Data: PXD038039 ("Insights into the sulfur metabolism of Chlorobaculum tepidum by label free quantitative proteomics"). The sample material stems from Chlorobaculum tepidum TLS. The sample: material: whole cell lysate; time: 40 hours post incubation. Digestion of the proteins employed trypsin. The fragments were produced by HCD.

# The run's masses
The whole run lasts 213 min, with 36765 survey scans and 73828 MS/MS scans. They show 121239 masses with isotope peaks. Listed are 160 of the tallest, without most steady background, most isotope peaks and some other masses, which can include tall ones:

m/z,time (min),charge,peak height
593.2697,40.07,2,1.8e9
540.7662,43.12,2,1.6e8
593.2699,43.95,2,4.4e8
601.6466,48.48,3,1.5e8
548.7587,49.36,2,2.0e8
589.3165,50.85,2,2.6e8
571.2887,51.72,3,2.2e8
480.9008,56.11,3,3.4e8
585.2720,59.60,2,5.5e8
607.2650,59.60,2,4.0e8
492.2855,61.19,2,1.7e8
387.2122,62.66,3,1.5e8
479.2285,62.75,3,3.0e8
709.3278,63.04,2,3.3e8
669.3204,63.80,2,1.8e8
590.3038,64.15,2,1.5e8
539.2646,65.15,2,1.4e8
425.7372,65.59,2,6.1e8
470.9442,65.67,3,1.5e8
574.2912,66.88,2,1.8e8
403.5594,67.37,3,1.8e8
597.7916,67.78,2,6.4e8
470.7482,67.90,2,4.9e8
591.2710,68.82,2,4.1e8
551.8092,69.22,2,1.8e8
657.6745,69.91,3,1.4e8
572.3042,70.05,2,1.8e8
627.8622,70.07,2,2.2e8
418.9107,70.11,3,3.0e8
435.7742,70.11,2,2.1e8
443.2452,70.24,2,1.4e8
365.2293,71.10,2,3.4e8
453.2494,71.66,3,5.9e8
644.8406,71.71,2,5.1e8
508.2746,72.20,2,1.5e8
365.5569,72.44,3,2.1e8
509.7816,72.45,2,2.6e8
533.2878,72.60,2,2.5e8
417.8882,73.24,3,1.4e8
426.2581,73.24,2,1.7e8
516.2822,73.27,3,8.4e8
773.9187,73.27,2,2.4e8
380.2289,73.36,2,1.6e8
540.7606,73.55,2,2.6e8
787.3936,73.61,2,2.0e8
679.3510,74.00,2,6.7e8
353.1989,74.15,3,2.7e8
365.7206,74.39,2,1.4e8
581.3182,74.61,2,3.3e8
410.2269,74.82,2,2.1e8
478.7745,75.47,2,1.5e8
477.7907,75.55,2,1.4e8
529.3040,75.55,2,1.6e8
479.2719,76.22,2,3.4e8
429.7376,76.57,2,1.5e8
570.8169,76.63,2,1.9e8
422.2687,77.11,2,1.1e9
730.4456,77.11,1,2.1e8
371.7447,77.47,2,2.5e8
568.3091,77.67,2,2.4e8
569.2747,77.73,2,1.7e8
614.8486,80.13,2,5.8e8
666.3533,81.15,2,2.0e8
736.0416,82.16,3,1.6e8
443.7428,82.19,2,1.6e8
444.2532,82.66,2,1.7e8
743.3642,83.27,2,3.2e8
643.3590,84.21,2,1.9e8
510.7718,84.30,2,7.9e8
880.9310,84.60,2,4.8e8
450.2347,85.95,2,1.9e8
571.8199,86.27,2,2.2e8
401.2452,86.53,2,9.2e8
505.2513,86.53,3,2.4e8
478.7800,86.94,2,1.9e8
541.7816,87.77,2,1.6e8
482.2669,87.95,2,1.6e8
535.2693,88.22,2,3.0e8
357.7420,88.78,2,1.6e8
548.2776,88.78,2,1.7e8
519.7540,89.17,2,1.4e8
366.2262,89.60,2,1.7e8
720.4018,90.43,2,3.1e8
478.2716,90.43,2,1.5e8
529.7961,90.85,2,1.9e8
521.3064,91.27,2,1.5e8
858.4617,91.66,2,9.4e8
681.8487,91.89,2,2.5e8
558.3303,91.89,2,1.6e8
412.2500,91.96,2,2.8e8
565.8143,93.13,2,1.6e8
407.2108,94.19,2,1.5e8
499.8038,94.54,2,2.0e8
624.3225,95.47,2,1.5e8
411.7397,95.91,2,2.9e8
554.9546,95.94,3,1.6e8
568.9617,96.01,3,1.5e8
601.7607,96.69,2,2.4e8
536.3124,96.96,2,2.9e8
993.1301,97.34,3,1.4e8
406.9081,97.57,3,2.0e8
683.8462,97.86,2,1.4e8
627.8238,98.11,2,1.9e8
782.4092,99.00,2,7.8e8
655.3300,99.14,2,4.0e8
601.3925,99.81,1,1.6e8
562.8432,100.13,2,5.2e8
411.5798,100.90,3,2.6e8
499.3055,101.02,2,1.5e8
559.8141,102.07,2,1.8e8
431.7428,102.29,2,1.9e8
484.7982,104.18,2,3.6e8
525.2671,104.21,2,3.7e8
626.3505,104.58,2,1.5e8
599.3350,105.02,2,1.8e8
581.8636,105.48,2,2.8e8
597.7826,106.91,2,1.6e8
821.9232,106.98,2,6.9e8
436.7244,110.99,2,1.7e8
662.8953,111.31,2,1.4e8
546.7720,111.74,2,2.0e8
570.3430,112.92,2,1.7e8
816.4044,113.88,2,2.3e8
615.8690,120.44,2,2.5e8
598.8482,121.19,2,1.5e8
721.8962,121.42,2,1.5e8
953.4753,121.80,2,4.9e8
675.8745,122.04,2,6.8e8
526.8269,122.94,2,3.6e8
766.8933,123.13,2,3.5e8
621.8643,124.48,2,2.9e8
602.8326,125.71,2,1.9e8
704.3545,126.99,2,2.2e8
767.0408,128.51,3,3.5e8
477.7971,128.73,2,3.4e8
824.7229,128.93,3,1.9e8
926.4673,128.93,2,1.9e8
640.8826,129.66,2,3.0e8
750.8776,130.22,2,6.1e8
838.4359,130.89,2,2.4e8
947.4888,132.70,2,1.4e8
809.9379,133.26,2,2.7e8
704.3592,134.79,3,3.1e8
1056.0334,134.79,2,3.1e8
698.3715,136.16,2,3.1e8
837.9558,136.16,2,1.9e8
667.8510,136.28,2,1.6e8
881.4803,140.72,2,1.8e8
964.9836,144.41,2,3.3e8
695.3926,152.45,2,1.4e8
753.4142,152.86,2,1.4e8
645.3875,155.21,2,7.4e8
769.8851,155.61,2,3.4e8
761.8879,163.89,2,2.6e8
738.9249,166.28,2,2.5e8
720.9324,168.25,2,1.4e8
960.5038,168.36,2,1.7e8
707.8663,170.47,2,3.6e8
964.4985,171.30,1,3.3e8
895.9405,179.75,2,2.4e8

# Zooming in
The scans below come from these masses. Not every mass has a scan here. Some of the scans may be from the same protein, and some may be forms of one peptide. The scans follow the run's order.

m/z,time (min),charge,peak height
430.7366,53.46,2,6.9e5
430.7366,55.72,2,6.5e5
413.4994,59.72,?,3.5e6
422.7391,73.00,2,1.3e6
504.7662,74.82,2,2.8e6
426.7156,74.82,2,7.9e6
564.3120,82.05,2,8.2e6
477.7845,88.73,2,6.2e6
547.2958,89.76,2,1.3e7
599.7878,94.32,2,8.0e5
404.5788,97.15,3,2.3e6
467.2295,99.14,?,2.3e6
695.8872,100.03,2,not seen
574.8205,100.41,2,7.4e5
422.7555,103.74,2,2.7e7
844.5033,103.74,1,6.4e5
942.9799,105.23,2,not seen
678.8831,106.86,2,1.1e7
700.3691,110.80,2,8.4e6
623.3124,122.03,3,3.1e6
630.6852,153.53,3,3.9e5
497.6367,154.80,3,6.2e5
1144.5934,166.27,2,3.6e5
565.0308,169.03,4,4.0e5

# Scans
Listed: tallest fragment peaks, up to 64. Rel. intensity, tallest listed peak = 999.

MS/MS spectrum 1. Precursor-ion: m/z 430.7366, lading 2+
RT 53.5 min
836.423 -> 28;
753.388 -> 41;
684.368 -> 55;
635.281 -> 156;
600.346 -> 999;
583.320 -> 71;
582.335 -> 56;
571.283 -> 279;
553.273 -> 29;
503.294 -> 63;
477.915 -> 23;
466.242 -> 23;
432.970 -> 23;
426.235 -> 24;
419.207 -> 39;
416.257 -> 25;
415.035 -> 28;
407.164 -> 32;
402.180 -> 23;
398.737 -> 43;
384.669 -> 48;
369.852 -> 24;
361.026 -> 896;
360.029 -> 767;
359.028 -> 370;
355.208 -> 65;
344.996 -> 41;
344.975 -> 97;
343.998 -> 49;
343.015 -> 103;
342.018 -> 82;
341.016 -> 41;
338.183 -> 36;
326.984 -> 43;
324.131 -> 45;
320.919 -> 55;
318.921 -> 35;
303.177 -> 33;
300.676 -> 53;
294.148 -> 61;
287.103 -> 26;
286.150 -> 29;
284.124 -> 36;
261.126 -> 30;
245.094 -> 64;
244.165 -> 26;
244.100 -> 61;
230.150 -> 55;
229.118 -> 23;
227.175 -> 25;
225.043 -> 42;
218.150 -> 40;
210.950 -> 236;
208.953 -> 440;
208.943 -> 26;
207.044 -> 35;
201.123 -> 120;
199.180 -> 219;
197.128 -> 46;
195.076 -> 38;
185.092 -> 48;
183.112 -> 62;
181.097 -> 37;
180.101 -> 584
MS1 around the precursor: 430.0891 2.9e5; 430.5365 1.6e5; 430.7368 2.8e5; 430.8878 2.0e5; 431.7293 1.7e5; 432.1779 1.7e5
Explained peaks: 303.177 -> y2, 416.257 -> y3, 503.294 -> y4, 600.346 -> y5, 300.676 -> y5²⁺, 261.126 -> b2, 286.150 -> y2-NH3, 582.335 -> y5-H2O, 583.320 -> y5-NH3, 197.128 -> b2-CH4SO, 398.737 -> parent-CH4SO²⁺
Candidates:
1. LM[+15.9949]PSLQR (99%)
From: tRNA(Ile)-lysidine synthase (tilS, Q8KC15)

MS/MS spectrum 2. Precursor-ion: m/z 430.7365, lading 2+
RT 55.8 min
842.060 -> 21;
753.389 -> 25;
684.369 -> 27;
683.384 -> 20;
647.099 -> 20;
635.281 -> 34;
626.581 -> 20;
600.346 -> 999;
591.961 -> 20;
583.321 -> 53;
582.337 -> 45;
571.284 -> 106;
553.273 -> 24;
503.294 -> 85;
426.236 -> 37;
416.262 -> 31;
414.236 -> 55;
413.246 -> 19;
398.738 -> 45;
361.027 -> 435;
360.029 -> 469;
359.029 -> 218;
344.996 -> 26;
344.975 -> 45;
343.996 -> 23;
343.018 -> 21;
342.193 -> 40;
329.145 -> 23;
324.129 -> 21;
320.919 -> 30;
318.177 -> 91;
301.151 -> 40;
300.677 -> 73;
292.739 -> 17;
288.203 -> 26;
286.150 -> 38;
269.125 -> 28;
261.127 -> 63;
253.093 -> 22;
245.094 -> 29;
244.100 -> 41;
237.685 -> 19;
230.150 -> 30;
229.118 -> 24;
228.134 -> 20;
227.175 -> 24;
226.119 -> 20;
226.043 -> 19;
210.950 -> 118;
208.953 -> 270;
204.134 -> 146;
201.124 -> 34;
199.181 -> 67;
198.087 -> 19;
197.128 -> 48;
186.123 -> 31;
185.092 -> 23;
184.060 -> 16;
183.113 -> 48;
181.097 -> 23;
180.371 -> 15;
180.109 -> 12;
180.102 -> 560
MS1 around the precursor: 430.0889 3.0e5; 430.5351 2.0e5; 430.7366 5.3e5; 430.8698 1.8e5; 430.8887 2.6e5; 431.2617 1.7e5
Same precursor as scan 1, but 2 min later. Shared peaks include that scan's b2, y3, y4, y5 and y5²⁺.
Explained peaks: 416.262 -> y3, 503.294 -> y4, 600.346 -> y5, 300.677 -> y5²⁺, 261.127 -> b2, 286.150 -> y2-NH3, 582.337 -> y5-H2O, 583.321 -> y5-NH3, 683.384 -> y6-CH4SO, 197.128 -> b2-CH4SO, 398.738 -> parent-CH4SO²⁺, 426.236 -> int. PSLQ
Candidates:
1. LM[+15.9949]PSLQR (90%)
From: tRNA(Ile)-lysidine synthase (tilS, Q8KC15)

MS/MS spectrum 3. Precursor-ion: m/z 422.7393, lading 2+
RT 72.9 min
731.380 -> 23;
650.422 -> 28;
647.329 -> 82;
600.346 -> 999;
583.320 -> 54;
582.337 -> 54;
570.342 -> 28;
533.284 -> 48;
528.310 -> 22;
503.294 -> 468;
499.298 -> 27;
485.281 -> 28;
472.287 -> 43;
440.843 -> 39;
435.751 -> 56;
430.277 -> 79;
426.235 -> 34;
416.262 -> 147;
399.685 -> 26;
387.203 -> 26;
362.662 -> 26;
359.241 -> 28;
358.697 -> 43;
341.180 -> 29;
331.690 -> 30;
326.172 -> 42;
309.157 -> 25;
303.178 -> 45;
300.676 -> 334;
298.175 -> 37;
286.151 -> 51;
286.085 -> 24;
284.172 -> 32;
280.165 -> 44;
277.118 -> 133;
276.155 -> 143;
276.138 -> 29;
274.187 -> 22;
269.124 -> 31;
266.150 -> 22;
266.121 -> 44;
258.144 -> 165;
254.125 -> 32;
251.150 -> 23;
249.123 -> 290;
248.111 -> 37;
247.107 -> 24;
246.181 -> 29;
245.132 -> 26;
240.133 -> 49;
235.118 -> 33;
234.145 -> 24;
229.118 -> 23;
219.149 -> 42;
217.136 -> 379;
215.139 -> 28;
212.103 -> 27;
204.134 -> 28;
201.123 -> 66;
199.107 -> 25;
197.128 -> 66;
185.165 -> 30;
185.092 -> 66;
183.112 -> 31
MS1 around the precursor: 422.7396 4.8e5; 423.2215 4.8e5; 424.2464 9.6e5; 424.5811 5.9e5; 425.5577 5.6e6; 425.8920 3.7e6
Against scan 2, the neutral mass is about 15.99 Da lighter. Shared peaks include scan 2's y3, y4, y5 and y5²⁺. Moved by the same mass: that scan's b2 to 245.132.
Explained peaks: 303.178 -> y2, 416.262 -> y3, 503.294 -> y4, 600.346 -> y5, 300.676 -> y5²⁺, 731.380 -> y6, 245.132 -> b2, 286.151 -> y2-NH3, 485.281 -> y4-H2O, 582.337 -> y5-H2O, 583.320 -> y5-NH3, 217.136 -> a2, 183.112 -> int. SL-H2O, 185.092 -> int. PS, 201.123 -> int. SL, 280.165 -> int. PSL-H2O, 298.175 -> int. PSL, 426.235 -> int. PSLQ
Candidates:
1. LMPSLQR (99%)
From: tRNA(Ile)-lysidine synthase (tilS, Q8KC15)

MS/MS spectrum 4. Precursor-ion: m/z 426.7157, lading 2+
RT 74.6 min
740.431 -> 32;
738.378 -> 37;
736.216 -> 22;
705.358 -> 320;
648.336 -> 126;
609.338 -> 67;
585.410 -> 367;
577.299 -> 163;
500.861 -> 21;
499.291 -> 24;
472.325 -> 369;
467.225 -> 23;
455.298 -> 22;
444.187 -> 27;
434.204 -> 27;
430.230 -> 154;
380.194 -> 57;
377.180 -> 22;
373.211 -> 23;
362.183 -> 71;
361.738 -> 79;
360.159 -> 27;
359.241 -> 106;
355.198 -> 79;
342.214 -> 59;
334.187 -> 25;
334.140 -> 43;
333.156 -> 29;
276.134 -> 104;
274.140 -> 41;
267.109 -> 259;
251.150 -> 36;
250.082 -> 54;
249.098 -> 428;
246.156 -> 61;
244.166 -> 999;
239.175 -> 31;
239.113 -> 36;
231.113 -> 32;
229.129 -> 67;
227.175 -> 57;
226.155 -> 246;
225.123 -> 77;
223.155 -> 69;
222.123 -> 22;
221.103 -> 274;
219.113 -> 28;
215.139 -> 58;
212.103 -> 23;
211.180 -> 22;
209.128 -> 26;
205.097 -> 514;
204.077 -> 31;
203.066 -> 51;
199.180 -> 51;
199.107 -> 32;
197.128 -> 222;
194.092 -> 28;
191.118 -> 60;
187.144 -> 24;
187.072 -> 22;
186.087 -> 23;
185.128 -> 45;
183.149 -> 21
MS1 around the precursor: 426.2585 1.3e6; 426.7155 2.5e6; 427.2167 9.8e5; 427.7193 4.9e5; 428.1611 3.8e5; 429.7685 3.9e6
Explained peaks: 244.166 -> y2, 373.211 -> y3, 430.230 -> y4, 577.299 -> y5, 648.336 -> y6, 705.358 -> y7, 205.097 -> b2, 276.134 -> b3, 226.155 -> y2-H2O, 355.198 -> y3-H2O, 333.156 -> int. GAFG, 334.140 -> int. FGE
Candidates:
1. FGAFGEPK (99%)
From: Chlorophyllide reductase, BchY subunit (bchY, Q8KBG1)
Another precursor seems to contribute: EHILLAR, 2+, precursor 426.26. Ions: 246.156 -> y2, 267.109 -> b2, 359.241 -> y3, 380.194 -> b3, 472.325 -> y4, 585.410 -> y5

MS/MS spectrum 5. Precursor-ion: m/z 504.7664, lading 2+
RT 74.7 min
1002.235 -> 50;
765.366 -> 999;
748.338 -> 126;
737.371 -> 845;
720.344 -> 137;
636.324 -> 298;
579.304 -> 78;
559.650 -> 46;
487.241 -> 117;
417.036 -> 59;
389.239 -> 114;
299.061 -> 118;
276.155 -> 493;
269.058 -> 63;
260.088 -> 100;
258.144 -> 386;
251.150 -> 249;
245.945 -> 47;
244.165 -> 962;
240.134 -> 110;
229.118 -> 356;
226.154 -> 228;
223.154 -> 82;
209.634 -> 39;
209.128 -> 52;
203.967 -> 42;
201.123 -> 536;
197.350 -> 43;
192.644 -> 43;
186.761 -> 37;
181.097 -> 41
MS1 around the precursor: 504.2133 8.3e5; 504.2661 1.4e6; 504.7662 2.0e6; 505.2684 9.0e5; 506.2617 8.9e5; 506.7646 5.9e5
Explained peaks: 244.165 -> y2, 579.304 -> b5, 636.324 -> b6, 765.366 -> b7, 226.154 -> y2-H2O, 748.338 -> b7-NH3, 737.371 -> a7
Candidates:
1. RFGAFGEPK (75%)
2. something unlisted (25%)
From: Chlorophyllide reductase, BchY subunit (bchY, Q8KBG1), if the peptide is right

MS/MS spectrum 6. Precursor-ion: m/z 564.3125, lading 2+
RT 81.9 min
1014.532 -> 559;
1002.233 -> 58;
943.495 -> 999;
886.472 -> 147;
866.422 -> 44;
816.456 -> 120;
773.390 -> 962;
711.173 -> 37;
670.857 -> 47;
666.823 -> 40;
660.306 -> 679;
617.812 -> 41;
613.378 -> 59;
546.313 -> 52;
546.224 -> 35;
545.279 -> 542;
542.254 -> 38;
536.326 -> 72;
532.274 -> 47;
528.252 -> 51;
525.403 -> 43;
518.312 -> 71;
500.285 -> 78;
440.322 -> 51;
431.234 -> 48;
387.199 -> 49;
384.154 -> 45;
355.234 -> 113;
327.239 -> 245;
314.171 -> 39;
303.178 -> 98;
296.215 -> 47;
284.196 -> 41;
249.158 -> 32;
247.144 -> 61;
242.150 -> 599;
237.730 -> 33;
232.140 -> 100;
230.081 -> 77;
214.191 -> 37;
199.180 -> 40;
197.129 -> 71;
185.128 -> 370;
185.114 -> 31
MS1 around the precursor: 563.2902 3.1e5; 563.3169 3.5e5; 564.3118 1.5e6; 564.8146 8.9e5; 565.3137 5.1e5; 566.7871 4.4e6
Explained peaks: 232.140 -> y2, 303.178 -> y3, 431.234 -> y4, 545.279 -> y5, 660.306 -> y6, 773.390 -> y7, 387.199 -> y7²⁺, 886.472 -> y8, 943.495 -> y9, 1014.532 -> y10, 185.128 -> b2, 242.150 -> b3, 355.234 -> b4, 528.252 -> y5-NH3, 327.239 -> a4, 284.196 -> int. GLL
Candidates:
1. IAGLLDNQAGR (99%)
From: tRNA(Ile)-lysidine synthase (tilS, Q8KC15)

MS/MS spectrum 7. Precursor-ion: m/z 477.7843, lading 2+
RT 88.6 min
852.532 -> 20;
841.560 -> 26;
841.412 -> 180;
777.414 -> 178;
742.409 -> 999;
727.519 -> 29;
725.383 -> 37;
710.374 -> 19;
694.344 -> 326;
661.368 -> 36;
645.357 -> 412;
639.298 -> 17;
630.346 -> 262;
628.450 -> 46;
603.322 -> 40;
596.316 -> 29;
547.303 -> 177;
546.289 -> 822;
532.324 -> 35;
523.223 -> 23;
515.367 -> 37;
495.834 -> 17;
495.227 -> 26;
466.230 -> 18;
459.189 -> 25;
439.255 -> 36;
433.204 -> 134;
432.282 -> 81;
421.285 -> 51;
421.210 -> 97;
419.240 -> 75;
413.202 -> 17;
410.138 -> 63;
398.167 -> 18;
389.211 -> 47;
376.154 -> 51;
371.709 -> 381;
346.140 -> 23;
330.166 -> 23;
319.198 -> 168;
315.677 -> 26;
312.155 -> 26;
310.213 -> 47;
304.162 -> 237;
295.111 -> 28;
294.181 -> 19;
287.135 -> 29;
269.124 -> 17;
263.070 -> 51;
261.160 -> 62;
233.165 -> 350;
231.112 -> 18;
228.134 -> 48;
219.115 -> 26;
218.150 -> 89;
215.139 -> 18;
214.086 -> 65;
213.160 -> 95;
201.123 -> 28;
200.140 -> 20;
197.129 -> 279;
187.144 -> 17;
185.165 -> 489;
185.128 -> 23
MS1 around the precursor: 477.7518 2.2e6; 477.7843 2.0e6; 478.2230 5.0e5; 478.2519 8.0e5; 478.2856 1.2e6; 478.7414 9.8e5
Explained peaks: 304.162 -> y2, 433.204 -> y3, 546.289 -> y4, 645.357 -> y5, 742.409 -> y6, 371.709 -> y6²⁺, 213.160 -> b2, 310.213 -> b3, 287.135 -> y2-NH3, 725.383 -> y6-NH3, 185.165 -> a2, 197.129 -> int. PV, 439.255 -> int. PVIE
Candidates:
1. VIPVIEER (99%)
From: tRNA(Ile)-lysidine synthase (tilS, Q8KC15)
Another precursor seems to contribute: LFM[+15.9949]DITAK, 2+, precursor 477.75. Ions: 218.150 -> y2, 261.160 -> b2, 319.198 -> y3, 432.282 -> y4, 523.223 -> b4, 694.344 -> y6, 841.412 -> y7

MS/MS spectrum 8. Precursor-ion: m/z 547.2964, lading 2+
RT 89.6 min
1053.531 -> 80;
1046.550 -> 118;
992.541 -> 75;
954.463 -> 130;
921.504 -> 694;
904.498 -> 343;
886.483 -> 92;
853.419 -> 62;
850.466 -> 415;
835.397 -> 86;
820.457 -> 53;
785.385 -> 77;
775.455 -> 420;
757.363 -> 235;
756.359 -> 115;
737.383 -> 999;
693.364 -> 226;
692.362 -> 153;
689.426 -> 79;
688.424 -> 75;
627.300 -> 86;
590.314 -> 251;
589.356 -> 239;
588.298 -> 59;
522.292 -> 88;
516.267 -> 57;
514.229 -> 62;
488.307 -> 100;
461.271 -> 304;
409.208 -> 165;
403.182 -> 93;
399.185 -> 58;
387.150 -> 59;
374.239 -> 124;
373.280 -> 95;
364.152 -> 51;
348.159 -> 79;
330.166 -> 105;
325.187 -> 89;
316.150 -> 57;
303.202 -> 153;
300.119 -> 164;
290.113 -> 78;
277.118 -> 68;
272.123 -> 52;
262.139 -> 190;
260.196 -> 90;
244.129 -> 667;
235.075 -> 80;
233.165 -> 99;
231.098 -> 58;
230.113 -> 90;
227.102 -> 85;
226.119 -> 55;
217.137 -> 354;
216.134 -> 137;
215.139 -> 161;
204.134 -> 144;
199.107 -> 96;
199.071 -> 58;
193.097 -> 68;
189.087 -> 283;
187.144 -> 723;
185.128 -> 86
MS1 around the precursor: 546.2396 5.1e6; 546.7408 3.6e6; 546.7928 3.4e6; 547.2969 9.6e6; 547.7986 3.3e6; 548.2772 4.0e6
Explained peaks: 303.202 -> y3, 374.239 -> y4, 461.271 -> y5, 590.314 -> y6, 737.383 -> y7, 850.466 -> y8, 921.504 -> y9, 992.541 -> y10, 244.129 -> b3, 226.119 -> b3-H2O, 216.134 -> a3, 364.152 -> int. FES
Candidates:
1. TAALFESAGVK (99%)
From: Chlorophyllide reductase, BchY subunit (bchY, Q8KBG1)
Another precursor seems to contribute: STESVTDIIK, 2+, precursor 546.79. Ions: 189.087 -> b2, 260.196 -> y2, 373.280 -> y3, 488.307 -> y4, 589.356 -> y5, 688.424 -> y6, 775.455 -> y7, 904.498 -> y8

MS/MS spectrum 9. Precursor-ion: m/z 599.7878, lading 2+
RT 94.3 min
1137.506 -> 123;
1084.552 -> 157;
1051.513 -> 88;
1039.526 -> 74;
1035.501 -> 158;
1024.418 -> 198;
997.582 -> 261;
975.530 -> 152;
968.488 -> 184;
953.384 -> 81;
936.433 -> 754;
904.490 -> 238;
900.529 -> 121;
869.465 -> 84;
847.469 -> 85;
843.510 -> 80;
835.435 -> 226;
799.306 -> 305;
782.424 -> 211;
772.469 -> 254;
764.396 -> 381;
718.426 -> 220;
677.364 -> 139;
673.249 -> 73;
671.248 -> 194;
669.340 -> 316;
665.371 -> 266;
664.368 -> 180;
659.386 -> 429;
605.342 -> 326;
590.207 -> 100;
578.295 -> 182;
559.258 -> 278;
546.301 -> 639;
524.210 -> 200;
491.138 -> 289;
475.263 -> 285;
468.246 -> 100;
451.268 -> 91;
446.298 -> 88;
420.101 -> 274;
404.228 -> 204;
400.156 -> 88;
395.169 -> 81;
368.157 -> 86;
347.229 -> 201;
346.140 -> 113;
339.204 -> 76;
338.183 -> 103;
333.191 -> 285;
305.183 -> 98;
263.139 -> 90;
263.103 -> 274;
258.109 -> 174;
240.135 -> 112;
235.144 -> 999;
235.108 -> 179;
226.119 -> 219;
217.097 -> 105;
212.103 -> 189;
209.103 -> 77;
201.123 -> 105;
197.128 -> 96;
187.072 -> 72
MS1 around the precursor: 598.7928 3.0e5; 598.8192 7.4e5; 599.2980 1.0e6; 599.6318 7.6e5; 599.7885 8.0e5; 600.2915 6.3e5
Explained peaks: 333.191 -> y2, 404.228 -> y3, 578.295 -> y5, 677.364 -> y6, 764.396 -> y7, 835.435 -> y8, 1051.513 -> y10, 263.103 -> b2, 346.140 -> b3-H2O, 235.108 -> a2
Candidates:
1. FDTASVSSAWK (99%)
From: tRNA(Ile)-lysidine synthase (tilS, Q8KC15)
Another precursor seems to contribute: HAGEEM[+15.9949]QPGALLAAAGTR, 3+, precursor 599.30. Ions: 209.103 -> b2, 395.169 -> b4, 475.263 -> y5, 524.210 -> b5, 546.301 -> y6, 659.386 -> y7, 671.248 -> b6, 772.469 -> y8, 799.306 -> b7, 843.510 -> y9, 900.529 -> y10, 953.384 -> b9, 997.582 -> y11, 1024.418 -> b10, 1137.506 -> b11

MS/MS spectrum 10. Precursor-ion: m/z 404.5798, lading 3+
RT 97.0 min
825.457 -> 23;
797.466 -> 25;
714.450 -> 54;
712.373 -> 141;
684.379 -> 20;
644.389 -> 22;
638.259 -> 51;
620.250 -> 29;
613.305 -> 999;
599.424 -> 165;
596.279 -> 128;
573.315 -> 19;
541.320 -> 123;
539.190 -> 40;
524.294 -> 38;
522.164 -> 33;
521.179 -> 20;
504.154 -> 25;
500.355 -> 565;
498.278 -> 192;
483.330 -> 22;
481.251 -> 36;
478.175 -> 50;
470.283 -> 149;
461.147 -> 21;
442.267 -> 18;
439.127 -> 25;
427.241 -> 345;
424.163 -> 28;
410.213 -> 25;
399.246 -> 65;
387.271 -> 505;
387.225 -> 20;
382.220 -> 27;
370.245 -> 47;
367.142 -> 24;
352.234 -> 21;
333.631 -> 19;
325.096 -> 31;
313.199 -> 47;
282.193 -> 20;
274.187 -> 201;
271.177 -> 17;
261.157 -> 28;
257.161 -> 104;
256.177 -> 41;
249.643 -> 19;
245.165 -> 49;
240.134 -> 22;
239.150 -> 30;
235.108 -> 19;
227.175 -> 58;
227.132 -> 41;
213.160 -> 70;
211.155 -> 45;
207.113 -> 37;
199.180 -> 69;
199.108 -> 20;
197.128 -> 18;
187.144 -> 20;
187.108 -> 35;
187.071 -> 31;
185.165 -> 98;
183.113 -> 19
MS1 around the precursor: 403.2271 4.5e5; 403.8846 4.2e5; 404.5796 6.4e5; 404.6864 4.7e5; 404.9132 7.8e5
Explained peaks: 274.187 -> y2, 387.271 -> y3, 500.355 -> y4, 599.424 -> y5, 714.450 -> y6, 256.177 -> b2, 313.199 -> b3, 427.241 -> b4, 498.278 -> b5, 249.643 -> b5²⁺, 613.305 -> b6, 712.373 -> b7, 825.457 -> b8, 257.161 -> y2-NH3, 370.245 -> y3-NH3, 483.330 -> y4-NH3, 239.150 -> b2-NH3, 410.213 -> b4-NH3, 481.251 -> b5-NH3, 596.279 -> b6-NH3, 399.246 -> a4, 470.283 -> a5, 684.379 -> a7, 797.466 -> a8, 185.165 -> int. VL-CO, 187.071 -> int. AD, 199.180 -> int. LL-CO, 213.160 -> int. VL, 227.175 -> int. LL
Candidates:
1. RVGNADVLLVR (99%)
From: Chlorophyllide reductase, BchY subunit (bchY, Q8KBG1)

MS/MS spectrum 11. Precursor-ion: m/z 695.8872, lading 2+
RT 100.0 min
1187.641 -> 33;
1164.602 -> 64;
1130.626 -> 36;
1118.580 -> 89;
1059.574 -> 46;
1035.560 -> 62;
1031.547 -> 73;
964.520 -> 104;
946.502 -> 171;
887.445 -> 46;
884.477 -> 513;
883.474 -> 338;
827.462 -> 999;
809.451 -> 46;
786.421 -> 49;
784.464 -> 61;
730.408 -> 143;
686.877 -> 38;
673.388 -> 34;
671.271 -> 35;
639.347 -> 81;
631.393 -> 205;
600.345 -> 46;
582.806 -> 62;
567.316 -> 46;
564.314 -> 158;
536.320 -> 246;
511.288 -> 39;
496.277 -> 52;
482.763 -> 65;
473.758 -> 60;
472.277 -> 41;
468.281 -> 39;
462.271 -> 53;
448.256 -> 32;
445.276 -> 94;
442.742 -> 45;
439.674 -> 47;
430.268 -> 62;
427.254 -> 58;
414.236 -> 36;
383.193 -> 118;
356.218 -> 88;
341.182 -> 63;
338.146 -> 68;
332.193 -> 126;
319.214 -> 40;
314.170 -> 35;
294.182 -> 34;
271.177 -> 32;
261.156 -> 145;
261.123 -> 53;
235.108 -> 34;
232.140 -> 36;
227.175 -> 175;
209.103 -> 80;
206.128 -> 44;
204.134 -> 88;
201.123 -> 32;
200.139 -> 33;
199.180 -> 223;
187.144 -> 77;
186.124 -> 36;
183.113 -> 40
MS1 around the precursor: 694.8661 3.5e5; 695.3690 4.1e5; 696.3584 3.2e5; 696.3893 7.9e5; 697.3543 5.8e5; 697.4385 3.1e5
Explained peaks: 204.134 -> y2, 261.156 -> y3, 332.193 -> y4, 445.276 -> y5, 673.388 -> y7, 730.408 -> y8, 827.462 -> y9, 414.236 -> y9²⁺, 964.520 -> y10, 482.763 -> y10²⁺, 1035.560 -> y11, 1164.602 -> y12, 582.806 -> y12²⁺, 639.347 -> y13²⁺, 227.175 -> b2, 356.218 -> b3, 427.254 -> b4, 564.314 -> b5, 946.502 -> b9, 473.758 -> b9²⁺, 1059.574 -> b10, 1130.626 -> b11, 1187.641 -> b12, 186.124 -> y2-H2O, 809.451 -> y9-H2O, 199.180 -> a2, 536.320 -> a5, 686.877 -> parent-H2O²⁺, 209.103 -> int. AH, 314.170 -> int. LEA, 338.146 -> int. EAH, 383.193 -> int. PGLD, 496.277 -> int. PGLDL, 567.316 -> int. PGLDLA
Candidates:
1. LLEAHPGLDLAGGK (99%)
From: tRNA(Ile)-lysidine synthase (tilS, Q8KC15)

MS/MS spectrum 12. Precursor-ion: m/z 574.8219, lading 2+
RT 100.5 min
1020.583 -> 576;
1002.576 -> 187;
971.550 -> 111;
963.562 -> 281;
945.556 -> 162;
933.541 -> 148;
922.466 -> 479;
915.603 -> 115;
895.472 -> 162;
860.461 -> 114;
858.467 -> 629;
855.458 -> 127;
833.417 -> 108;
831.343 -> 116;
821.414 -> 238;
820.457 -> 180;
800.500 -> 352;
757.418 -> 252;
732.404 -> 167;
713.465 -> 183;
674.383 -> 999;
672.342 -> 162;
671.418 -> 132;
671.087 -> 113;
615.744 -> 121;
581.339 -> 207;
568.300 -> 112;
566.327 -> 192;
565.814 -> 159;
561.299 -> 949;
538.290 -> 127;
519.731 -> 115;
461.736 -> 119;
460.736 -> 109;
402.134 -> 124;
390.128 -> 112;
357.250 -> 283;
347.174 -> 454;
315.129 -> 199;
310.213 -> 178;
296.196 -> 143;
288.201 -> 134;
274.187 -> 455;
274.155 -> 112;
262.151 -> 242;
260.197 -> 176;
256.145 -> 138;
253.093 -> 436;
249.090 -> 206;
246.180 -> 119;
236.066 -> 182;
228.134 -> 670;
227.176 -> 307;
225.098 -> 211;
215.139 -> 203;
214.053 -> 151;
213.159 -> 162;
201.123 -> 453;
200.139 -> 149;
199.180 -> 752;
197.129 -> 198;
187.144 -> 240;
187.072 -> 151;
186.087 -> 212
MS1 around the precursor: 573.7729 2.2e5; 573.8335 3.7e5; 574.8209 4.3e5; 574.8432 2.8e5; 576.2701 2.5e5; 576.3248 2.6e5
Explained peaks: 274.187 -> y2, 561.299 -> y5, 674.383 -> y6, 821.414 -> y7, 922.466 -> y8, 461.736 -> y8²⁺, 227.176 -> b2, 757.418 -> y7-CH4SO, 858.467 -> y8-CH4SO, 971.550 -> y9-CH4SO, 310.213 -> b3-H2O, 199.180 -> a2, 565.814 -> parent-H2O²⁺
Candidates:
1. LLTM[+15.9949]LGTEVR (99%)
From: Chlorophyllide reductase, BchY subunit (bchY, Q8KBG1)

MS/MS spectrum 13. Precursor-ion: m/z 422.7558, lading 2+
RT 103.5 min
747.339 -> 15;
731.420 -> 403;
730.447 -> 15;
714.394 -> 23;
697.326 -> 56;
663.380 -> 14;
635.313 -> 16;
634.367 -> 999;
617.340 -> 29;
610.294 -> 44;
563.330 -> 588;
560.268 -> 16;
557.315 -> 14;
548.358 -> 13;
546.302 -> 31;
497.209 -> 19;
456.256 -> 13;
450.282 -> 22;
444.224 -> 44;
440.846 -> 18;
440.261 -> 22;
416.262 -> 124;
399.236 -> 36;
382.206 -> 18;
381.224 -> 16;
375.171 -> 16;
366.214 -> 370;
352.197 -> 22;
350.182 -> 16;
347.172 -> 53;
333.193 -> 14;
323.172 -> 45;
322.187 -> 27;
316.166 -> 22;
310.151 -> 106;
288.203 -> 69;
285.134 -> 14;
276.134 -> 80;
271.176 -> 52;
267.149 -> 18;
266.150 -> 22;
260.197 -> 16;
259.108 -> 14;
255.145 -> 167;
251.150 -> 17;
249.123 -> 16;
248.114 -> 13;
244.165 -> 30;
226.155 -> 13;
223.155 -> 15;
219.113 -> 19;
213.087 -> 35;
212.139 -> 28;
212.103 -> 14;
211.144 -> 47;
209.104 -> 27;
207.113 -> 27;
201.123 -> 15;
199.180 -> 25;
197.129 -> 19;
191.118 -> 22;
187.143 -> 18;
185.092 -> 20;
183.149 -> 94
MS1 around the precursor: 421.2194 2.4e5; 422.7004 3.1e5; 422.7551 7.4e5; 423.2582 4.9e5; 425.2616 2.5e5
Explained peaks: 288.203 -> y2, 416.262 -> y3, 563.330 -> y4, 634.367 -> y5, 731.420 -> y6, 366.214 -> y6²⁺, 211.144 -> b2, 271.176 -> y2-NH3, 399.236 -> y3-NH3, 546.302 -> y4-NH3, 617.340 -> y5-NH3, 714.394 -> y6-NH3, 183.149 -> a2, 191.118 -> int. AF-CO, 219.113 -> int. AF, 276.134 -> int. FQ, 316.166 -> int. PAF, 347.172 -> int. AFQ, 444.224 -> int. PAFQ
Candidates:
1. LPAFQIR (99%)
From: Chlorophyllide reductase, BchY subunit (bchY, Q8KBG1)

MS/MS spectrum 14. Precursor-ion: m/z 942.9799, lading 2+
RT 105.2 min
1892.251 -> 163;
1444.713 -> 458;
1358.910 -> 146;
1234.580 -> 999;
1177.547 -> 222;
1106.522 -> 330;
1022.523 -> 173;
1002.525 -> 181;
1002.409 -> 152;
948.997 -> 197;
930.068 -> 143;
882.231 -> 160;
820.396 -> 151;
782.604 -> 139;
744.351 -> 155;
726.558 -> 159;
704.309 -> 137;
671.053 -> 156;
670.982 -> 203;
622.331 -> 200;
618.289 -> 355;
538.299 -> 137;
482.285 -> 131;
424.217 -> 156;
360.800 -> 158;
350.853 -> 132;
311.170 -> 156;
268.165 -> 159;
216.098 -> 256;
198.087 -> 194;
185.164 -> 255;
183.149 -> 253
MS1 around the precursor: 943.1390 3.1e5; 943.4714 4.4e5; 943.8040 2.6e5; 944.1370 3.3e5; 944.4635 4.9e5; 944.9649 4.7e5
Explained peaks: 820.396 -> y6, 1106.522 -> y9, 1177.547 -> y10, 1234.580 -> y11, 1444.713 -> y13, 538.299 -> b6, 618.289 -> y4-NH3, 424.217 -> b5-NH3, 185.164 -> a2, 268.165 -> int. PIG
Candidates:
1. IVGGNPIGANATGQW[+31.9898]IER (35%)
2. something unlisted (65%)
From: Chlorophyllide reductase, BchY subunit (bchY, Q8KBG1), if the peptide is right

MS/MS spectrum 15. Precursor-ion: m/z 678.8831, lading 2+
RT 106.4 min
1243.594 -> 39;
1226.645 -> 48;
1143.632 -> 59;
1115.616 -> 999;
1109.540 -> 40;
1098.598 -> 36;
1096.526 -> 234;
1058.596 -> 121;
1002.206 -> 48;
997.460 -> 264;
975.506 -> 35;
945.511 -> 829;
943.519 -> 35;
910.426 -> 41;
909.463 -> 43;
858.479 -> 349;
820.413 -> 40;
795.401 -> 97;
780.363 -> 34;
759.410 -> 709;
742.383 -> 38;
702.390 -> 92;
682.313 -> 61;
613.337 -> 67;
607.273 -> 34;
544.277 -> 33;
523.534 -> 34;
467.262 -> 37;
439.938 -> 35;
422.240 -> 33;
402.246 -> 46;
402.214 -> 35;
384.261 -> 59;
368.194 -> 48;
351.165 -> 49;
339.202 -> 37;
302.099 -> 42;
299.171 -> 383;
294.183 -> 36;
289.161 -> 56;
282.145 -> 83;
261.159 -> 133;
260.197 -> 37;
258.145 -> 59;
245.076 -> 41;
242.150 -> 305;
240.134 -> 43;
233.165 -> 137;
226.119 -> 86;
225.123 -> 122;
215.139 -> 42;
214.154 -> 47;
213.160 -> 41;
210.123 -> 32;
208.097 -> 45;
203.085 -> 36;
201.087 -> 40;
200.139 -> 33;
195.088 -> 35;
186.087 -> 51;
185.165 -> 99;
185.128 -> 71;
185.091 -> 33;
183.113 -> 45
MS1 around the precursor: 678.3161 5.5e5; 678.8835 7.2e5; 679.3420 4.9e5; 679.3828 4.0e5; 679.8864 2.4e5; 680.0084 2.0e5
Explained peaks: 289.161 -> y2, 402.246 -> y3, 702.390 -> y6, 759.410 -> y7, 858.479 -> y8, 945.511 -> y9, 1058.596 -> y10, 1115.616 -> y11, 242.150 -> b2, 299.171 -> b3, 742.383 -> y7-NH3, 1098.598 -> y11-NH3, 1226.645 -> y12-NH3, 613.337 -> y12-H2O²⁺, 225.123 -> b2-NH3, 282.145 -> b3-NH3, 214.154 -> a2, 185.165 -> int. VL-CO, 186.087 -> int. QG, 213.160 -> int. VL, 240.134 -> int. GLS-H2O, 258.145 -> int. GLS
Candidates:
1. LQGLSVGSNVLNR (99%)
From: tRNA(Ile)-lysidine synthase (tilS, Q8KC15)

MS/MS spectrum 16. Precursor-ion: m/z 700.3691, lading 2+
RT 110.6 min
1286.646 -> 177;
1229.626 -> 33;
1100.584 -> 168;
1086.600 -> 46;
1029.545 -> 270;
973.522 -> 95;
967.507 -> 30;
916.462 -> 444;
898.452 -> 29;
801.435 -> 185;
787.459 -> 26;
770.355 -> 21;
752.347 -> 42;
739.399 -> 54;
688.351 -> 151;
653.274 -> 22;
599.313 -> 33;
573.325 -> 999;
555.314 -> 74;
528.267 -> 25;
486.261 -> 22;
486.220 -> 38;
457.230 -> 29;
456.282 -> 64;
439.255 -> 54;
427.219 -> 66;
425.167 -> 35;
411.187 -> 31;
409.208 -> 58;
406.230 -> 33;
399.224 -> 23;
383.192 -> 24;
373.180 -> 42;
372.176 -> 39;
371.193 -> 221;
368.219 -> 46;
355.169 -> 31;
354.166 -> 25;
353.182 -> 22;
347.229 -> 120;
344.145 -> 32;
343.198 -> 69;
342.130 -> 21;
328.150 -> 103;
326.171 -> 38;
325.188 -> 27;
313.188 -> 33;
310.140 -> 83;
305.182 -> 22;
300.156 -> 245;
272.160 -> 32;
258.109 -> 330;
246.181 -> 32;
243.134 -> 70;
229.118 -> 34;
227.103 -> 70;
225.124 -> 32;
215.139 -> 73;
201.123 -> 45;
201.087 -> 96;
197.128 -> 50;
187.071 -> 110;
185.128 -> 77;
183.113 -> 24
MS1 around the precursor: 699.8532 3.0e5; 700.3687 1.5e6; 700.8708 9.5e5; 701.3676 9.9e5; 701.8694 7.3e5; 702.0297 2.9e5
Explained peaks: 246.181 -> y2, 347.229 -> y3, 573.325 -> y5, 688.351 -> y6, 801.435 -> y7, 916.462 -> y8, 1029.545 -> y9, 1100.584 -> y10, 1229.626 -> y11, 1286.646 -> y12, 300.156 -> b3, 371.193 -> b4, 555.314 -> y5-H2O, 898.452 -> y8-H2O, 353.182 -> b4-H2O, 272.160 -> a3, 343.198 -> a4, 183.113 -> int. TV-H2O, 185.128 -> int. AL, 187.071 -> int. GE, 201.087 -> int. EA, 201.123 -> int. TV, 227.103 -> int. PE, 229.118 -> int. LD, 258.109 -> int. GEA, 310.140 -> int. PET-H2O, 326.171 -> int. LDP, 328.150 -> int. PET, 342.130 -> int. DPE, 344.145 -> int. DLD, 427.219 -> int. PETV, 457.230 -> int. LDLD
Candidates:
1. IGEALDLDPETVK (99%)
From: Chlorophyllide reductase, BchY subunit (bchY, Q8KBG1)

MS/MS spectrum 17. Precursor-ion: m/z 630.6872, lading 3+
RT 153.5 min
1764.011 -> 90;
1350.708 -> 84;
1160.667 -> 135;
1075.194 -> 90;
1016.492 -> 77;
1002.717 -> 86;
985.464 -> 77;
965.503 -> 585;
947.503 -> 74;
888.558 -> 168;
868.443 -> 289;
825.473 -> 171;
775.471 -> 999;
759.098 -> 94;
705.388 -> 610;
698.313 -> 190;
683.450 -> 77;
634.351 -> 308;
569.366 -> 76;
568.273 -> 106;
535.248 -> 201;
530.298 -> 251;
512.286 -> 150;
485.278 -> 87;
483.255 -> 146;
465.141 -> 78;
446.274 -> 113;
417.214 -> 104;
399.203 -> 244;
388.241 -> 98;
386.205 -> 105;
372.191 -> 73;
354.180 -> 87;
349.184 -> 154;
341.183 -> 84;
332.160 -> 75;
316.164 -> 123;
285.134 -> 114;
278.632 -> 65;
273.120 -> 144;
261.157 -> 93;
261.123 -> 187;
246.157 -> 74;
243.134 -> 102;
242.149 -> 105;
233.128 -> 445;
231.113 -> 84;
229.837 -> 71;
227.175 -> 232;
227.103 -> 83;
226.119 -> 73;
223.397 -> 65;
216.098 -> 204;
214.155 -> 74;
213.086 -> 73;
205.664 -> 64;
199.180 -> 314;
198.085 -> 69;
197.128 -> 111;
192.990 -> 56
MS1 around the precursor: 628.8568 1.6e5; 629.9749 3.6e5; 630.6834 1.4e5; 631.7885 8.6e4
Explained peaks: 246.157 -> y2, 446.274 -> y4, 634.351 -> y6, 705.388 -> y7, 868.443 -> y8, 965.503 -> y9, 483.255 -> y9²⁺, 227.175 -> b2, 825.473 -> b8, 530.298 -> y5-NH3, 947.503 -> y9-H2O, 199.180 -> a2, 242.149 -> int. AGL, 332.160 -> int. PYA
Candidates:
1. LLLEAGLDVPYASTSIAR with an M+1 precursor (90%)
From: Chlorophyllide reductase, BchY subunit (bchY, Q8KBG1)

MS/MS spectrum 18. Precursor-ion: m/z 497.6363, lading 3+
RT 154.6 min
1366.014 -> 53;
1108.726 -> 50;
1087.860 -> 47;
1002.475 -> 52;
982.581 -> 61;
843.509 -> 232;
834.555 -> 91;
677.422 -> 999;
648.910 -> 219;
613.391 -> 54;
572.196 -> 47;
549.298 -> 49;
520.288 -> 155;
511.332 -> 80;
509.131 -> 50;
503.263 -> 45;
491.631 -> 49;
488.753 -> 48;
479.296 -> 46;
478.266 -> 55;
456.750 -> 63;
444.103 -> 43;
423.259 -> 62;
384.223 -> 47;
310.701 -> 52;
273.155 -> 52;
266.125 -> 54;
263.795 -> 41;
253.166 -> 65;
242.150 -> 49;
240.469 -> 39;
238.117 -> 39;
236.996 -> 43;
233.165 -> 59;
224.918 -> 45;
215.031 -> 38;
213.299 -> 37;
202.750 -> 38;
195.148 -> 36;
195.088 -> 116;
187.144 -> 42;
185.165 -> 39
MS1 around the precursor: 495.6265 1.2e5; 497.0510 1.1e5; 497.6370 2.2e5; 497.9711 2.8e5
Explained peaks: 520.288 -> y4, 843.509 -> y7, 613.391 -> y10²⁺, 648.910 -> y11²⁺, 677.422 -> y12²⁺, 195.088 -> b2, 266.125 -> b3, 503.263 -> y4-NH3, 982.581 -> y8-NH3, 491.631 -> parent-H2O³⁺, 242.150 -> int. GAI
Candidates:
1. HGAIIRPLLPFTR (90%)
From: tRNA(Ile)-lysidine synthase (tilS, Q8KC15)

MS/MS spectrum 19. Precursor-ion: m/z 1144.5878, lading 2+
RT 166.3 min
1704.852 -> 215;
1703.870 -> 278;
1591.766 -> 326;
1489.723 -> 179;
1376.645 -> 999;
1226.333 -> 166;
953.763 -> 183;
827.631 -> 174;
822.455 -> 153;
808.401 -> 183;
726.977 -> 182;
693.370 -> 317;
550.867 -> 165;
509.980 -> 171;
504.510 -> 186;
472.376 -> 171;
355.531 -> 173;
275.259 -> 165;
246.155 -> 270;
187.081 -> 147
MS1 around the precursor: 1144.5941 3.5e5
Explained peaks: 693.370 -> y6, 808.401 -> y7, 1376.645 -> y13, 1489.723 -> y14, 1703.870 -> y16
Candidates:
1. IGVESVITLPGADLDDYVQAGR (60%)
2. something unlisted (40%)
From: Chlorophyllide reductase, BchY subunit (bchY, Q8KBG1), if the peptide is right

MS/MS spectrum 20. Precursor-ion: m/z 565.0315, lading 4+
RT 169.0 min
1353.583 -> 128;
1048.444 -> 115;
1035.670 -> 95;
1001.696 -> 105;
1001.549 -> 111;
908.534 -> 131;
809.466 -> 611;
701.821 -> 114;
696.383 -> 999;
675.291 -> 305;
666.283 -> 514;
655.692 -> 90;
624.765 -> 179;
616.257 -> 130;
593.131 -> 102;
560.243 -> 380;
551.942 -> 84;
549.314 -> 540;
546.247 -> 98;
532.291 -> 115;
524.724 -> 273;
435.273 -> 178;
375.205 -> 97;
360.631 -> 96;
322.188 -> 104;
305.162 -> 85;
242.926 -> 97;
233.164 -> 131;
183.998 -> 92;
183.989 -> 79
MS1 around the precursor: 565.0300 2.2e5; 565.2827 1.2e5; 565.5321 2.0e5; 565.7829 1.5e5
Explained peaks: 322.188 -> y2, 435.273 -> y3, 549.314 -> y4, 696.383 -> y5, 809.466 -> y6, 908.534 -> y7, 1048.444 -> b10, 524.724 -> b10²⁺, 560.243 -> b11²⁺, 624.765 -> b12²⁺, 675.291 -> b13²⁺, 305.162 -> y2-NH3, 532.291 -> y4-NH3, 616.257 -> b12-NH3²⁺, 666.283 -> b13-H2O²⁺, 375.205 -> int. LFN
Candidates:
1. IATGHHSDDNAETVLFNLFR (90%)
From: tRNA(Ile)-lysidine synthase (tilS, Q8KC15)

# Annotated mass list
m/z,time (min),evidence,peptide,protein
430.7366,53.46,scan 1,LM[+15.9949]PSLQR,tilS
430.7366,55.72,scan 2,LM[+15.9949]PSLQR,tilS
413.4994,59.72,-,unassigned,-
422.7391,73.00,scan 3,LMPSLQR,tilS
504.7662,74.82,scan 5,RFGAFGEPK (uncertain),"bchY, if the peptide is right"
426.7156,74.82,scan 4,FGAFGEPK,bchY
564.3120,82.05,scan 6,IAGLLDNQAGR,tilS
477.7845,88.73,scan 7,VIPVIEER,tilS
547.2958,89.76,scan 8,TAALFESAGVK,bchY
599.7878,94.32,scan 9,FDTASVSSAWK,tilS
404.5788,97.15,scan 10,RVGNADVLLVR,bchY
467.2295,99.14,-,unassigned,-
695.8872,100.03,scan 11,LLEAHPGLDLAGGK,tilS
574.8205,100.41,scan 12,LLTM[+15.9949]LGTEVR,bchY
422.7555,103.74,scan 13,LPAFQIR,bchY
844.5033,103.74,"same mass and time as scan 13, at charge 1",LPAFQIR,bchY
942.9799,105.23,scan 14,IVGGNPIGANATGQW[+31.9898]IER (only a guess),"bchY, if the peptide is right"
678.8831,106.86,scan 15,LQGLSVGSNVLNR,tilS
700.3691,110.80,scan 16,IGEALDLDPETVK,bchY
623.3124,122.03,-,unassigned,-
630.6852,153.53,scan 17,LLLEAGLDVPYASTSIAR with an M+1 precursor,bchY
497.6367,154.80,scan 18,HGAIIRPLLPFTR,tilS
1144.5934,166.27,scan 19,IGVESVITLPGADLDDYVQAGR (uncertain),"bchY, if the peptide is right"
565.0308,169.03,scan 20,IATGHHSDDNAETVLFNLFR,tilS

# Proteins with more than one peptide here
- Scans 1, 2, 3, 6, 7, 9, 11, 15, 18 and 20: 8 peptides of tRNA(Ile)-lysidine synthase (tilS, Q8KC15). These scans cover residues 89-99, 126-145, 159-171, 205-212, 217-223, 242-255 and 279-302 of its 331 residues.
- Scans 4, 8, 10, 12, 13, 16 and 17: 7 peptides of Chlorophyllide reductase, BchY subunit (bchY, Q8KBG1). These scans cover residues 105-122, 139-146, 207-217, 236-248, 288-305 and 315-324 of its 407 residues. Scans 5, 14 and 19 may belong here too.